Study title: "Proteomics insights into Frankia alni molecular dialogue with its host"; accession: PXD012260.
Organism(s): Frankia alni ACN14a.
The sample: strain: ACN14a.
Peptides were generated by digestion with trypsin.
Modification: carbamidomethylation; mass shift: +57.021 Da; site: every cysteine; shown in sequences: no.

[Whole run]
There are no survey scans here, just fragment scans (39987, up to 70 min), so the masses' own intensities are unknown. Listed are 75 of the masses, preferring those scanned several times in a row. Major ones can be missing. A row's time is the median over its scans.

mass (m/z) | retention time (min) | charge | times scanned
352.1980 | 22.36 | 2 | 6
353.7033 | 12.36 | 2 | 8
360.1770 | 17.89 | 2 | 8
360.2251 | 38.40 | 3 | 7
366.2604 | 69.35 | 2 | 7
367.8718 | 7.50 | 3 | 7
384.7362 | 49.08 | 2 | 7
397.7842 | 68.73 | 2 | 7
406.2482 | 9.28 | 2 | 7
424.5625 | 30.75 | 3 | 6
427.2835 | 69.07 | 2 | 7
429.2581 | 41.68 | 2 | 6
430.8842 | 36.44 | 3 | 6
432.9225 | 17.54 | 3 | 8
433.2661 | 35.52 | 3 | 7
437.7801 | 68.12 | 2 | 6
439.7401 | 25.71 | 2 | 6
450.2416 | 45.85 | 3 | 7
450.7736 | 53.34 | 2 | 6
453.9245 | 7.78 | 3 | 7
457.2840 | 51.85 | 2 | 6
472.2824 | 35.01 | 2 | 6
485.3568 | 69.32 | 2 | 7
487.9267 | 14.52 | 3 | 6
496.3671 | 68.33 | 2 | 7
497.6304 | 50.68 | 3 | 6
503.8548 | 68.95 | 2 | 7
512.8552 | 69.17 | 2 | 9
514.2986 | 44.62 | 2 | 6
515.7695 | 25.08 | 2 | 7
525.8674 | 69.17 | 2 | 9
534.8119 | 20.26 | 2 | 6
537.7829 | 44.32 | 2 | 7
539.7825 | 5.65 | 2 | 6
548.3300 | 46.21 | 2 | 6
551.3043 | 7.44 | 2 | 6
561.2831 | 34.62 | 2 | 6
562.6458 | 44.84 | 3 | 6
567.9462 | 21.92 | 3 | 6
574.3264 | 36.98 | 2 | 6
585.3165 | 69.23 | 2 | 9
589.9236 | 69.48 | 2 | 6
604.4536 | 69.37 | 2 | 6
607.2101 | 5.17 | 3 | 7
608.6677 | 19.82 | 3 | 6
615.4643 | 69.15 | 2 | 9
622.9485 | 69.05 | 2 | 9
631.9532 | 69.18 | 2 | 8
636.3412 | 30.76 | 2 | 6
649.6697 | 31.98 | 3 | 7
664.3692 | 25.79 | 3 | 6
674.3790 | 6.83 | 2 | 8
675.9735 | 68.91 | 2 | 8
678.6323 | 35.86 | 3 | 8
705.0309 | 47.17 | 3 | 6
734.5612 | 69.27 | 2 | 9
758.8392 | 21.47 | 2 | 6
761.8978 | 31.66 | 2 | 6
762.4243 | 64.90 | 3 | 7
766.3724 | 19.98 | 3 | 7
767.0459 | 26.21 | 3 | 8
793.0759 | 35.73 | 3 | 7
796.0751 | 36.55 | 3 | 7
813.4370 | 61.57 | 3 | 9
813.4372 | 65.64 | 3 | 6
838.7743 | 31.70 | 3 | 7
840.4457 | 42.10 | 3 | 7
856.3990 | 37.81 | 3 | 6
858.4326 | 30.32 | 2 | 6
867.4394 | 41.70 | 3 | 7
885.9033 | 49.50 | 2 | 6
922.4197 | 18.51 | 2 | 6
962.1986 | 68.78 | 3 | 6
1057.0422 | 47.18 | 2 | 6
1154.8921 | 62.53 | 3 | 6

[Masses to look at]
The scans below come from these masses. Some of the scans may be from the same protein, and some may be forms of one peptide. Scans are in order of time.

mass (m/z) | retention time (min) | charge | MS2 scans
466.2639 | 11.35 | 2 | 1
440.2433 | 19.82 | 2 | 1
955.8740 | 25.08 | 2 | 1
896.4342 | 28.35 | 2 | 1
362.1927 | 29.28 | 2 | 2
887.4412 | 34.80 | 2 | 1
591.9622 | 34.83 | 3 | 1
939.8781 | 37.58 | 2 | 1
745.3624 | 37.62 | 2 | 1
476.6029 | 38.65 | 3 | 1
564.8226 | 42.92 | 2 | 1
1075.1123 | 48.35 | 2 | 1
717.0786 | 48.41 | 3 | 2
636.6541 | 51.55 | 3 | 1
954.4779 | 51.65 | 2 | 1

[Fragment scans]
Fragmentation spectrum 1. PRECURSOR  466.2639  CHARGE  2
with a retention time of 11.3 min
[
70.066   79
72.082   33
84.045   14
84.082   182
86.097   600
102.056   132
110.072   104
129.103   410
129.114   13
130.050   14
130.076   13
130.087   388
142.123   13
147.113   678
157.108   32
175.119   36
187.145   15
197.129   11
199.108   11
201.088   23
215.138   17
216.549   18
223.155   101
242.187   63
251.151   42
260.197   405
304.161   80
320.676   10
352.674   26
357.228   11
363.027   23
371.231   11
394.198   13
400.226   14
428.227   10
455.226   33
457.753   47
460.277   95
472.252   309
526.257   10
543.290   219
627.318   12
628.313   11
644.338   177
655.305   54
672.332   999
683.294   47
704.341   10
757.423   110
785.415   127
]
Assigned peaks: 147.113 [y_1], 260.197 [y_2], 460.277 [y_4], 357.228 [b_3], 472.252 [b_4], 543.290 [b_5], 672.332 [b_6], 785.415 [b_7], 129.103 [y_1-H2O], 130.087 [y_1-NH3], 242.187 [y_2-H2O], 371.231 [y_3-H2O], 455.226 [b_4-NH3], 526.257 [b_5-NH3], 655.305 [b_6-NH3], 129.114 [a_1], 644.338 [a_6], 757.423 [a_7], 457.753 [precursor-NH3^2], 201.088 [internal AE], 72.082 [immonium V], 84.045 [immonium E-H2O], 84.082 [immonium K-NH3], 86.097 [immonium L/I], 102.056 [immonium E]
Proposed sequence: RVTDAEIK - high, 99%
From: Proline--tRNA ligase (proS, Q0RBM4)

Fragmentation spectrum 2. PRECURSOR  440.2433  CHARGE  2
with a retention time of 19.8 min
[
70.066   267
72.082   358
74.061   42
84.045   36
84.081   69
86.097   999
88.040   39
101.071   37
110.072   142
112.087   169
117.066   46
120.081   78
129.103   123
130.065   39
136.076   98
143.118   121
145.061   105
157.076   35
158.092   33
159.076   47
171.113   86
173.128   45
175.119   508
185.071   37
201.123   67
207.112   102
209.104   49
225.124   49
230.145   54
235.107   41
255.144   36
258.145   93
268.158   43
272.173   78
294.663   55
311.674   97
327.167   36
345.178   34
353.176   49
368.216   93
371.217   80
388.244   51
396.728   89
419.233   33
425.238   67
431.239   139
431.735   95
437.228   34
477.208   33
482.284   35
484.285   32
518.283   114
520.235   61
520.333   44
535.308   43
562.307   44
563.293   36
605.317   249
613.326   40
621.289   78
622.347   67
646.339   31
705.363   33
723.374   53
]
Assigned peaks: 175.119 [y_1], 388.244 [y_3], 535.308 [y_4], 268.158 [y_4^2], 622.347 [y_5], 311.674 [y_5^2], 368.216 [y_6^2], 396.728 [y_7^2], 145.061 [b_2], 258.145 [b_3], 345.178 [b_4], 705.363 [b_7], 158.092 [y_1-NH3], 371.217 [y_3-NH3], 518.283 [y_4-NH3], 605.317 [y_5-NH3], 327.167 [b_4-H2O], 117.066 [a_2], 431.239 [precursor-H2O^2], 431.735 [precursor-NH3^2], 143.118 [internal GL-CO], 171.113 [internal GL], 173.128 [internal LS-CO], 201.123 [internal LS], 207.112 [internal SF-CO], 235.107 [internal SF], 86.097 [immonium L/I], 112.087 [immonium R-NH3], 120.081 [immonium F]
Proposed sequence: SGLSFGRR - high, 99%
From: Proline--tRNA ligase (proS, Q0RBM4)

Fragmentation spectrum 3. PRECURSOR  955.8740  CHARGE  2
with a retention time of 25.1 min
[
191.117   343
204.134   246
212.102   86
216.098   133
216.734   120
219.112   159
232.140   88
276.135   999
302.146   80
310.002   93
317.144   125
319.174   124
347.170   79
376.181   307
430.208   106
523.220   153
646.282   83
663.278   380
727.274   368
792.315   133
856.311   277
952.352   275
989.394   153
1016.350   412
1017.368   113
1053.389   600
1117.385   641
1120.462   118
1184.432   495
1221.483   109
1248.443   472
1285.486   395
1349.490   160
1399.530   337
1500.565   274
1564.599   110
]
Assigned peaks: 204.134 [y_2], 376.181 [y_4], 523.220 [y_5], 727.274 [y_7], 856.311 [y_8], 1016.350 [y_9], 1117.385 [y_10], 1248.443 [y_11], 1349.490 [y_12], 1564.599 [y_14], 219.112 [b_2], 276.135 [b_3], 347.170 [b_4], 663.278 [y_7-CH4SO], 792.315 [y_8-CH4SO], 952.352 [y_9-CH4SO], 1053.389 [y_10-CH4SO], 1184.432 [y_11-CH4SO], 1285.486 [y_12-CH4SO], 1399.530 [y_13-CH4SO], 1500.565 [y_14-CH4SO], 430.208 [b_5-H2O], 646.282 [b_7-NH3], 191.117 [a_2], 319.174 [a_4], 216.098 [internal TN], 317.144 [internal TNT]
Proposed sequence: FAGATNTMTCEGM[+15.9949]M[+15.9949]GDGK - high, 99%
From: Proline--tRNA ligase (proS, Q0RBM4)

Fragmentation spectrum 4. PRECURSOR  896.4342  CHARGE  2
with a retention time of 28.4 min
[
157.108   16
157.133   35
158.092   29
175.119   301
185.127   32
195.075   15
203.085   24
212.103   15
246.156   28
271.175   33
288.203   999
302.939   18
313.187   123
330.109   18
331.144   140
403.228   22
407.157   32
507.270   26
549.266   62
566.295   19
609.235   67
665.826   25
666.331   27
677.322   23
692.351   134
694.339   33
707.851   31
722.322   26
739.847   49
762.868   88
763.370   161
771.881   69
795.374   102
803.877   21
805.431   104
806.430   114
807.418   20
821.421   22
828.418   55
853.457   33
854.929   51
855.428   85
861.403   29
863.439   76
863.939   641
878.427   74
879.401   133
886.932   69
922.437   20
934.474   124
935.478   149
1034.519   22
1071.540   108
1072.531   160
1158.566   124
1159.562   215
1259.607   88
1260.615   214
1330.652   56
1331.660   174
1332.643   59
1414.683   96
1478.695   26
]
Assigned peaks: 175.119 [y_1], 246.156 [y_2], 507.270 [y_4], 692.351 [y_6], 805.431 [y_7], 934.474 [y_8], 1071.540 [y_9], 1158.566 [y_10], 1259.607 [y_11], 1330.652 [y_12], 665.826 [y_12^2], 185.127 [b_2], 313.187 [b_3], 157.108 [y_1-H2O], 158.092 [y_1-NH3], 157.133 [a_2], 863.439 [precursor-CH4SO^2], 886.932 [precursor-NH3^2], 407.157 [internal M[+15.9949]ATS], 666.331 [y_12^2 isotope], 806.430 [y_7 isotope], 863.939 [precursor-CH4SO^2 isotope], 935.478 [y_8 isotope], 1159.562 [y_10 isotope], 1260.615 [y_11 isotope], 1331.660 [y_12 isotope]
Proposed sequence: ALQM[+15.9949]ATSHELGQNFAR as its M+2 isotope - fairly high, 85%
From: Proline--tRNA ligase (proS, Q0RBM4)

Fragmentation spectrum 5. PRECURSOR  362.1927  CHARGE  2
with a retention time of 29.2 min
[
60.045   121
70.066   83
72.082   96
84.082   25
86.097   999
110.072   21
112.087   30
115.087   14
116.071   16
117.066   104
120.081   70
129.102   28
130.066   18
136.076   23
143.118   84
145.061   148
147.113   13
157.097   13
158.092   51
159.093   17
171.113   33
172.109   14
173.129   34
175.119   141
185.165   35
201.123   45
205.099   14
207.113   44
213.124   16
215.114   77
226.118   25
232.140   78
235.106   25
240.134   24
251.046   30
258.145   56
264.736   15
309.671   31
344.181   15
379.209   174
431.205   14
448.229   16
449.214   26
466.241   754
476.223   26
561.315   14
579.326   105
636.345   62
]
Compared with scan 2, the neutral mass is about 156.10 Da lighter. Shared peaks include scan 2's b_2, b_3 and y_1. Moved by the same mass: that scan's y_3 to 232.140 (y_2 here), y_4 to 379.209 (y_3 here), y_5 to 466.241 (y_4 here).
Assigned peaks: 175.119 [y_1], 232.140 [y_2], 379.209 [y_3], 466.241 [y_4], 579.326 [y_5], 636.345 [y_6], 145.061 [b_2], 258.145 [b_3], 158.092 [y_1-NH3], 215.114 [y_2-NH3], 448.229 [y_4-H2O], 449.214 [y_4-NH3], 561.315 [y_5-H2O], 309.671 [y_6-H2O^2], 240.134 [b_3-H2O], 60.045 [a_1], 117.066 [a_2], 143.118 [internal GL-CO], 171.113 [internal GL], 173.129 [internal LS-CO], 201.123 [internal LS], 205.099 [internal FG], 207.113 [internal SF-CO], 235.106 [internal SF], 86.097 [immonium L/I], 112.087 [immonium R-NH3], 120.081 [immonium F]
Proposed sequence: SGLSFGR - high, 99%
From: Proline--tRNA ligase (proS, Q0RBM4)

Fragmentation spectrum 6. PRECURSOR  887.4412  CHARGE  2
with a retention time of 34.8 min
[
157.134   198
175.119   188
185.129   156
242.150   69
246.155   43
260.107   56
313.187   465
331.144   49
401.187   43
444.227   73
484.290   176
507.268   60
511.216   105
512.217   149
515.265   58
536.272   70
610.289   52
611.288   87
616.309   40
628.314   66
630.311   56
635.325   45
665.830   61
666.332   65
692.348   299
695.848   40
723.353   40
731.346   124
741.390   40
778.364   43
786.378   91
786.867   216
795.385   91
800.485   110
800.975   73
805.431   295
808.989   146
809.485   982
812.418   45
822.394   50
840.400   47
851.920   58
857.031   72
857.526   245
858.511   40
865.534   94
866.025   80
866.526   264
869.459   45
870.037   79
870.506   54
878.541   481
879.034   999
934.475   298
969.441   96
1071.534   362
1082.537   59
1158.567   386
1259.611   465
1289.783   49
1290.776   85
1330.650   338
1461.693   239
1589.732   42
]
Assigned peaks: 175.119 [y_1], 246.155 [y_2], 507.268 [y_4], 635.325 [y_5], 692.348 [y_6], 805.431 [y_7], 934.475 [y_8], 1071.534 [y_9], 536.272 [y_9^2], 1158.567 [y_10], 1259.611 [y_11], 630.311 [y_11^2], 1330.650 [y_12], 665.830 [y_12^2], 1461.693 [y_13], 731.346 [y_13^2], 795.385 [y_14^2], 851.920 [y_15^2], 185.129 [b_2], 313.187 [b_3], 444.227 [b_4], 515.265 [b_5], 616.309 [b_6], 840.400 [b_8], 969.441 [b_9], 1082.537 [b_10], 786.378 [y_14-H2O^2], 786.867 [y_14-NH3^2], 822.394 [b_8-H2O], 157.134 [a_2], 242.150 [internal LQ], 260.107 [internal QM], 331.144 [internal QMA], 666.332 [y_12^2 isotope]
Proposed sequence: ALQMATSHELGQNFAR - high, 99%
From: Proline--tRNA ligase (proS, Q0RBM4)

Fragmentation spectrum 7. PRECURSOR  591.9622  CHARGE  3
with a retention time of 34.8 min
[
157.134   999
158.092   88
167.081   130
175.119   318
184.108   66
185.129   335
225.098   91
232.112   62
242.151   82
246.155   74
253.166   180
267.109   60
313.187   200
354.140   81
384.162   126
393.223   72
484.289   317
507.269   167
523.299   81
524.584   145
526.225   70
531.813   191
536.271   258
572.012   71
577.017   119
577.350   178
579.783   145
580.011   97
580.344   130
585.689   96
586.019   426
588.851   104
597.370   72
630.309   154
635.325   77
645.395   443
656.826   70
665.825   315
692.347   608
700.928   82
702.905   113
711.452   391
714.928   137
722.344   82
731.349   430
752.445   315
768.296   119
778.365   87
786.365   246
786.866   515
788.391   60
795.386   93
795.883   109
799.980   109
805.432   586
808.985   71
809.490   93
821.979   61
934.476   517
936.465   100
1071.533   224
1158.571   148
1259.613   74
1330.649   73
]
Same neutral mass as scan 6, in a different charge state and at about the same time. The peaks in common include scan 6's y_9^2, y_10, y_11, y_11^2, y_12, y_12^2, y_13^2 and y_14^2.
Assigned peaks: 175.119 [y_1], 246.155 [y_2], 393.223 [y_3], 507.269 [y_4], 635.325 [y_5], 692.347 [y_6], 805.432 [y_7], 934.476 [y_8], 1071.533 [y_9], 536.271 [y_9^2], 1158.571 [y_10], 579.783 [y_10^2], 1259.613 [y_11], 630.309 [y_11^2], 1330.649 [y_12], 665.825 [y_12^2], 731.349 [y_13^2], 795.386 [y_14^2], 185.129 [b_2], 313.187 [b_3], 158.092 [y_1-NH3], 656.826 [y_12-H2O^2], 722.344 [y_13-H2O^2], 786.365 [y_14-H2O^2], 786.866 [y_14-NH3^2], 157.134 [a_2], 225.098 [internal SH], 242.151 [internal LQ], 267.109 [internal HE], 354.140 [internal SHE], 795.883 [y_14^2 isotope]
Proposed sequence: ALQMATSHELGQNFAR - high, 99%
From: Proline--tRNA ligase (proS, Q0RBM4)

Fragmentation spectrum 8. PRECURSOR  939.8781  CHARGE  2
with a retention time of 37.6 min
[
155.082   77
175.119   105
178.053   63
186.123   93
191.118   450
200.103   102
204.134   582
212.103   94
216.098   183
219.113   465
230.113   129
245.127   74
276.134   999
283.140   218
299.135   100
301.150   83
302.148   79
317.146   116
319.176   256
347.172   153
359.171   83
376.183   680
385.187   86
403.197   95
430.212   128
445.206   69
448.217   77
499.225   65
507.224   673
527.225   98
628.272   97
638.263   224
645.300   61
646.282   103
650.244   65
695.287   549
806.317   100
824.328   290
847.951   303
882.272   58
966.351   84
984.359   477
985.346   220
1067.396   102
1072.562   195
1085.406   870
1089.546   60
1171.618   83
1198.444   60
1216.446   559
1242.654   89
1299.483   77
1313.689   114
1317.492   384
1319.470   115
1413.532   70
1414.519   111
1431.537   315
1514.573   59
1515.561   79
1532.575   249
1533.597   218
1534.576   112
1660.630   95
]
Relative to scan 3, this peptide measures about 31.99 Da lighter. Recurring here: scan 3's b_2, b_3, b_4, y_2 and y_4. Moved by the same mass: that scan's y_7 to 695.287, y_8 to 824.328, y_9 to 984.359, y_10 to 1085.406, y_11 to 1216.446.
Assigned peaks: 204.134 [y_2], 376.183 [y_4], 507.224 [y_5], 638.263 [y_6], 695.287 [y_7], 824.328 [y_8], 984.359 [y_9], 1085.406 [y_10], 1216.446 [y_11], 1317.492 [y_12], 1431.537 [y_13], 1532.575 [y_14], 1660.630 [y_16], 219.113 [b_2], 276.134 [b_3], 347.172 [b_4], 448.217 [b_5], 186.123 [y_2-H2O], 301.150 [y_3-H2O], 806.317 [y_8-H2O], 966.351 [y_9-H2O], 1067.396 [y_10-H2O], 1198.444 [y_11-H2O], 1299.483 [y_12-H2O], 650.244 [y_12-H2O^2], 1413.532 [y_13-H2O], 1414.519 [y_13-NH3], 1514.573 [y_14-H2O], 1515.561 [y_14-NH3], 430.212 [b_5-H2O], 645.300 [b_7-H2O], 646.282 [b_7-NH3], 191.118 [a_2], 319.176 [a_4], 200.103 [internal AGA], 212.103 [internal GAT-H2O], 216.098 [internal TN], 230.113 [internal GAT], 299.135 [internal TNT-H2O], 317.146 [internal TNT]
Proposed sequence: FAGATNTMTCEGMMGDGK - high, 99%
From: Proline--tRNA ligase (proS, Q0RBM4)

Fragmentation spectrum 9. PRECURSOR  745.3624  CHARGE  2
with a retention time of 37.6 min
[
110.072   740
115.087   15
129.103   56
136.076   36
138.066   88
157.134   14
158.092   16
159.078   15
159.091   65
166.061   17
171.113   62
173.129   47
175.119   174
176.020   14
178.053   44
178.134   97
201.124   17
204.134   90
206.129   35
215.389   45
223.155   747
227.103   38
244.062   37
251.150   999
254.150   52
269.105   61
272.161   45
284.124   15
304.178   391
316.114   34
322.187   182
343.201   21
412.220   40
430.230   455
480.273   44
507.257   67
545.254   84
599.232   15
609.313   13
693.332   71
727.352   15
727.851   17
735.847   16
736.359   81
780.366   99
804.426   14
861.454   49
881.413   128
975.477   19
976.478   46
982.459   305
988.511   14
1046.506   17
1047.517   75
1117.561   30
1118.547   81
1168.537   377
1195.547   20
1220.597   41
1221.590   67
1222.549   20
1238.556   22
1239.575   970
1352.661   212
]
Assigned peaks: 175.119 [y_1], 507.257 [y_5], 693.332 [y_6], 780.366 [y_7], 881.413 [y_8], 982.459 [y_9], 1168.537 [y_10], 1239.575 [y_11], 1352.661 [y_12], 251.150 [b_2], 322.187 [b_3], 609.313 [b_5], 158.092 [y_1-NH3], 1222.549 [y_11-NH3], 304.178 [b_3-H2O], 223.155 [a_2], 736.359 [precursor-H2O^2], 110.072 [immonium H], 159.091 [immonium W]
Proposed sequence: HLAWTTSWGSSTR - high, 99%
From: Proline--tRNA ligase (proS, Q0RBM4)

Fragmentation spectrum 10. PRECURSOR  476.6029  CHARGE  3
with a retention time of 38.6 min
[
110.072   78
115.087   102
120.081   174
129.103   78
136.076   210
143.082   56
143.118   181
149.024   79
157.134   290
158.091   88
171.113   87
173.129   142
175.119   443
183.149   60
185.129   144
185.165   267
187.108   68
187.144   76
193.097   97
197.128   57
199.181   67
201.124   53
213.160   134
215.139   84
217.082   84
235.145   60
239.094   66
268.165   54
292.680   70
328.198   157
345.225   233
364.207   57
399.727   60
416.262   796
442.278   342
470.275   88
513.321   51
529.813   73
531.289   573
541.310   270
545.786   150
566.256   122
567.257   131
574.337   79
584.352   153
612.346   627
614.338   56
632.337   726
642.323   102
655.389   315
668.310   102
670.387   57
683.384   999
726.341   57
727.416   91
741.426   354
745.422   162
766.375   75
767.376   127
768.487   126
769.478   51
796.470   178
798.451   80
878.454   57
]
Assigned peaks: 175.119 [y_1], 345.225 [y_3], 416.262 [y_4], 531.289 [y_5], 632.337 [y_6], 745.422 [y_7], 470.275 [b_4], 541.310 [b_5], 612.346 [b_6], 683.384 [b_7], 796.470 [b_8], 158.091 [y_1-NH3], 328.198 [y_3-NH3], 727.416 [y_7-H2O], 364.207 [y_7-H2O^2], 798.451 [y_8-H2O], 399.727 [y_8-H2O^2], 442.278 [a_4], 584.352 [a_6], 655.389 [a_7], 115.087 [internal AA-CO], 143.082 [internal AA], 143.118 [internal GL-CO], 157.134 [internal IA-CO], 171.113 [internal GL], 185.129 [internal IA], 187.144 [internal LT-CO], 197.128 [internal LT-H2O], 215.139 [internal LT], 217.082 [internal TD]
Proposed sequence: AREIAAALTDAGLR - high, 99%
From: Proline--tRNA ligase (proS, Q0RBM4)

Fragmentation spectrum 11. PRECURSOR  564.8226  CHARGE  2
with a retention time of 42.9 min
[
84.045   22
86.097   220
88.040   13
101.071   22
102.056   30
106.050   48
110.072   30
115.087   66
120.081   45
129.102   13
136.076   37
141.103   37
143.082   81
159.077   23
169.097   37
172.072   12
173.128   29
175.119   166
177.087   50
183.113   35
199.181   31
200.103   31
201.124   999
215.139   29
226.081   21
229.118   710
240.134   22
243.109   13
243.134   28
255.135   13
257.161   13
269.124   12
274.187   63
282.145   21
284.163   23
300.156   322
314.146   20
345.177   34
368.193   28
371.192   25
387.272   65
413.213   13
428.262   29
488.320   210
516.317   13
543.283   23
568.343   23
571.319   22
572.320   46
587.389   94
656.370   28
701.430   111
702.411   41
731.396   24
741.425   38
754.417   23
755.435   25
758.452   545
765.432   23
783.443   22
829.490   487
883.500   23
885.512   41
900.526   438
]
Assigned peaks: 175.119 [y_1], 274.187 [y_2], 387.272 [y_3], 488.320 [y_4], 587.389 [y_5], 701.430 [y_6], 758.452 [y_7], 829.490 [y_8], 900.526 [y_9], 229.118 [b_2], 300.156 [b_3], 371.192 [b_4], 257.161 [y_2-NH3], 741.425 [y_7-NH3], 883.500 [y_9-NH3], 282.145 [b_3-H2O], 88.040 [a_1], 201.124 [a_2], 115.087 [internal AA-CO], 143.082 [internal AA], 172.072 [internal GN], 200.103 [internal AAG], 215.139 [internal TL], 243.109 [internal AGN], 314.146 [internal AAGN], 86.097 [immonium L/I]
Proposed sequence: DLAAGNVTLVR - high, 99%
From: Proline--tRNA ligase (proS, Q0RBM4)

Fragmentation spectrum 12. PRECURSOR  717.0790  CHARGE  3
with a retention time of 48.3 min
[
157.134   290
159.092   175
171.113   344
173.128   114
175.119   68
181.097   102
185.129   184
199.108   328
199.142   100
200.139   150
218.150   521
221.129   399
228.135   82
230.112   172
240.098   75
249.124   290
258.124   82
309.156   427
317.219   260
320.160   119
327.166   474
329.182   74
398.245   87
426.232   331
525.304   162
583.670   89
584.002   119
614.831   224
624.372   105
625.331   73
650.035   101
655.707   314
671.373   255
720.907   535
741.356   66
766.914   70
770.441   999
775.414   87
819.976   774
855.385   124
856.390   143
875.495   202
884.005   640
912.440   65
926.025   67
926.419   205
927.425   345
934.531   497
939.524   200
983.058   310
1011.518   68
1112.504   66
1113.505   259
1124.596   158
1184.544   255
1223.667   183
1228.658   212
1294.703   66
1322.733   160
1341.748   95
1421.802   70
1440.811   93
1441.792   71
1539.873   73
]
Assigned peaks: 218.150 [y_2], 317.219 [y_3], 1228.658 [y_11], 614.831 [y_11^2], 1341.748 [y_12], 671.373 [y_12^2], 1440.811 [y_13], 720.907 [y_13^2], 1539.873 [y_14], 770.441 [y_14^2], 819.976 [y_15^2], 884.005 [y_16^2], 934.531 [y_17^2], 983.058 [y_18^2], 655.707 [y_18^3], 185.129 [b_2], 200.139 [y_2-H2O], 875.495 [y_16-NH3^2], 157.134 [a_2], 171.113 [internal VA], 181.097 [internal PT-H2O], 199.108 [internal PT], 199.142 [internal VV], 228.135 [internal QV], 230.112 [internal TQ], 309.156 [internal PTQ-H2O], 327.166 [internal PTQ], 329.182 [internal TQV], 426.232 [internal PTQV], 525.304 [internal PTQVV], 624.372 [internal PTQVVV]
Proposed sequence: LAPTQVVVLPVRDDETVVAK - high, 99%
From: Proline--tRNA ligase (proS, Q0RBM4)
Likely co-fragmented peptide: TFAWADDSTYVR/2 at m/z 716.33, with 175.119 [y_1], 249.124 [b_2], 320.160 [b_3], 625.331 [y_5], 855.385 [y_7], 926.419 [y_8], 1112.504 [y_9]

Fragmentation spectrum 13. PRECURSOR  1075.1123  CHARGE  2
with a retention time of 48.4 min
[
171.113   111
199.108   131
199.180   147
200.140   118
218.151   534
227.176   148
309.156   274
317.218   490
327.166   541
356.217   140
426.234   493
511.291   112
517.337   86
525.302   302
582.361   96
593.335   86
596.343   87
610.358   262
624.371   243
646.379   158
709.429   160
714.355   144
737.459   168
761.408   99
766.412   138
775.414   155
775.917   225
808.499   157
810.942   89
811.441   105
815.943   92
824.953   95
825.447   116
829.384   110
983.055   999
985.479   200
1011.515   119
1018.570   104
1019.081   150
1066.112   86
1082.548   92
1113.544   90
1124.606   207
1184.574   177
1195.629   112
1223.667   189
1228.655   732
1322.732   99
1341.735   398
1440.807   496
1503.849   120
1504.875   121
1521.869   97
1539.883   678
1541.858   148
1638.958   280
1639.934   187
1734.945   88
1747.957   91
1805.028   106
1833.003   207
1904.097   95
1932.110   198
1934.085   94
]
The same neutral mass as scan 12, in a different charge state and at about the same time. Recurring here: that scan's y_2, y_3, y_11, y_12, y_13, y_14 and y_18^2.
Assigned peaks: 218.151 [y_2], 317.218 [y_3], 517.337 [y_5], 646.379 [y_6], 761.408 [y_7], 1228.655 [y_11], 1341.735 [y_12], 1440.807 [y_13], 1539.883 [y_14], 1638.958 [y_15], 983.055 [y_18^2], 1018.570 [y_19^2], 511.291 [b_5], 610.358 [b_6], 709.429 [b_7], 808.499 [b_8], 1503.849 [b_14], 1833.003 [b_17], 1932.110 [b_18], 200.140 [y_2-H2O], 1521.869 [y_14-H2O], 593.335 [b_6-NH3], 582.361 [a_6], 1805.028 [a_17], 1904.097 [a_18], 1066.112 [precursor-H2O^2], 171.113 [internal VA], 199.108 [internal PT], 309.156 [internal PTQ-H2O], 327.166 [internal PTQ], 426.234 [internal PTQV], 525.302 [internal PTQVV], 624.371 [internal PTQVVV]
Proposed sequence: LAPTQVVVLPVRDDETVVAK - high, 99%
From: Proline--tRNA ligase (proS, Q0RBM4)

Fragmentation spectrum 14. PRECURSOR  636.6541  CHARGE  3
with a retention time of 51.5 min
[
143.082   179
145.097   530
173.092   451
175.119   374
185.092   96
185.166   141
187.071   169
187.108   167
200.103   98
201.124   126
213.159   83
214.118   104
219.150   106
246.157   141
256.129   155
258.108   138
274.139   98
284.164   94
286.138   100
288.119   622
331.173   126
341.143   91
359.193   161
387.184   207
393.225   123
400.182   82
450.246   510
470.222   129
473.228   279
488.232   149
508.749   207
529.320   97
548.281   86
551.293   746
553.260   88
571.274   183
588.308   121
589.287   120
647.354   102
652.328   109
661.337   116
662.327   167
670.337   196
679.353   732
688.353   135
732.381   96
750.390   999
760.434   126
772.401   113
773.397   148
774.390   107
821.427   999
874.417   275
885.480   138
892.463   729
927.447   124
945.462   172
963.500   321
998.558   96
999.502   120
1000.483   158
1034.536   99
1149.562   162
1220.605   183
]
Assigned peaks: 175.119 [y_1], 246.157 [y_2], 393.225 [y_3], 450.246 [y_4], 551.293 [y_5], 679.353 [y_6], 750.390 [y_7], 821.427 [y_8], 892.463 [y_9], 963.500 [y_10], 1034.536 [y_11], 1149.562 [y_12], 1220.605 [y_13], 173.092 [b_2], 288.119 [b_3], 387.184 [b_4], 488.232 [b_5], 589.287 [b_6], 688.353 [b_7], 874.417 [b_9], 945.462 [b_10], 661.337 [y_6-H2O], 662.327 [y_6-NH3], 331.173 [y_6-H2O^2], 732.381 [y_7-H2O], 470.222 [b_5-H2O], 571.274 [b_6-H2O], 670.337 [b_7-H2O], 927.447 [b_10-H2O], 145.097 [a_2], 359.193 [a_4], 143.082 [internal AA], 187.071 [internal AD], 200.103 [internal AQ], 201.124 [internal VT], 214.118 [internal AAA], 258.108 [internal ADA], 286.138 [internal ADV]
Proposed sequence: TADVTTVADAAAAAQTGFAR - high, 99%
From: Proline--tRNA ligase (proS, Q0RBM4)

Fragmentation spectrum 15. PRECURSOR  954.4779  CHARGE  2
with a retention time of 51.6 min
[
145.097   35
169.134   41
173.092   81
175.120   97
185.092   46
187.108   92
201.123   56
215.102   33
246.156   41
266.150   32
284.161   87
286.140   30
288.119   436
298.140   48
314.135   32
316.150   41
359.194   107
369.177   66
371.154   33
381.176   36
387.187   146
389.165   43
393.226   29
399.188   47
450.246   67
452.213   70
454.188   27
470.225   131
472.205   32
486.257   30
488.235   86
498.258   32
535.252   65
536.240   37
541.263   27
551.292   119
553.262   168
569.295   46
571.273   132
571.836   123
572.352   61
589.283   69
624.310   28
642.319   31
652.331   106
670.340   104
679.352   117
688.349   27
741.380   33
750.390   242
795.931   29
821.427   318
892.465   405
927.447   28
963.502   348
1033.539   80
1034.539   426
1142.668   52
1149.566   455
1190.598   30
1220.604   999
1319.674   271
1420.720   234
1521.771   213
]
The same neutral mass as scan 14, in a different charge state and at about the same time. Shared peaks include that scan's y_6, y_7, y_8, y_9, y_10, y_11, y_12 and y_13.
Assigned peaks: 175.120 [y_1], 246.156 [y_2], 393.226 [y_3], 450.246 [y_4], 551.292 [y_5], 679.352 [y_6], 750.390 [y_7], 821.427 [y_8], 892.465 [y_9], 963.502 [y_10], 1034.539 [y_11], 1149.566 [y_12], 1220.604 [y_13], 1319.674 [y_14], 1420.720 [y_15], 1521.771 [y_16], 173.092 [b_2], 288.119 [b_3], 387.187 [b_4], 488.235 [b_5], 589.283 [b_6], 688.349 [b_7], 369.177 [b_4-H2O], 470.225 [b_5-H2O], 571.273 [b_6-H2O], 670.340 [b_7-H2O], 741.380 [b_8-H2O], 927.447 [b_10-H2O], 145.097 [a_2], 359.194 [a_4], 187.108 [internal DV-CO], 201.123 [internal VT], 215.102 [internal DV], 286.140 [internal ADV], 298.140 [internal DVT-H2O], 316.150 [internal DVT]
Proposed sequence: TADVTTVADAAAAAQTGFAR - high, 99%
From: Proline--tRNA ligase (proS, Q0RBM4)

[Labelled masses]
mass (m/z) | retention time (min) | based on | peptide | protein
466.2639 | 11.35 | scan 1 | RVTDAEIK | proS
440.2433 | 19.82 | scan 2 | SGLSFGRR | proS
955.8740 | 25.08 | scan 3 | FAGATNTMTCEGM[+15.9949]M[+15.9949]GDGK | proS
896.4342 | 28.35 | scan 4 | ALQM[+15.9949]ATSHELGQNFAR as its M+2 isotope | proS
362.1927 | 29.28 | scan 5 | SGLSFGR | proS
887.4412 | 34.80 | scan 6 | ALQMATSHELGQNFAR | proS
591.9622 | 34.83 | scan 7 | ALQMATSHELGQNFAR | proS
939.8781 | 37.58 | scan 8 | FAGATNTMTCEGMMGDGK | proS
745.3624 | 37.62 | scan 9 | HLAWTTSWGSSTR | proS
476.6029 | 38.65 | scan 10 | AREIAAALTDAGLR | proS
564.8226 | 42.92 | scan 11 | DLAAGNVTLVR | proS
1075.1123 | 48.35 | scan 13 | LAPTQVVVLPVRDDETVVAK | proS
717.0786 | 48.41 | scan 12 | LAPTQVVVLPVRDDETVVAK | proS
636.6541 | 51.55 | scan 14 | TADVTTVADAAAAAQTGFAR | proS
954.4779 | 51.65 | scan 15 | TADVTTVADAAAAAQTGFAR | proS

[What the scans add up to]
- Scans 1, 2, 3, 4, 5, 6, 7, 8, 9, 10, 11, 12, 13, 14 and 15: 10 peptides of Proline--tRNA ligase (proS, Q0RBM4). These scans cover residues 203-236, 250-262, 283-316, 323-337, 349-359 and 400-419 of its 468 residues.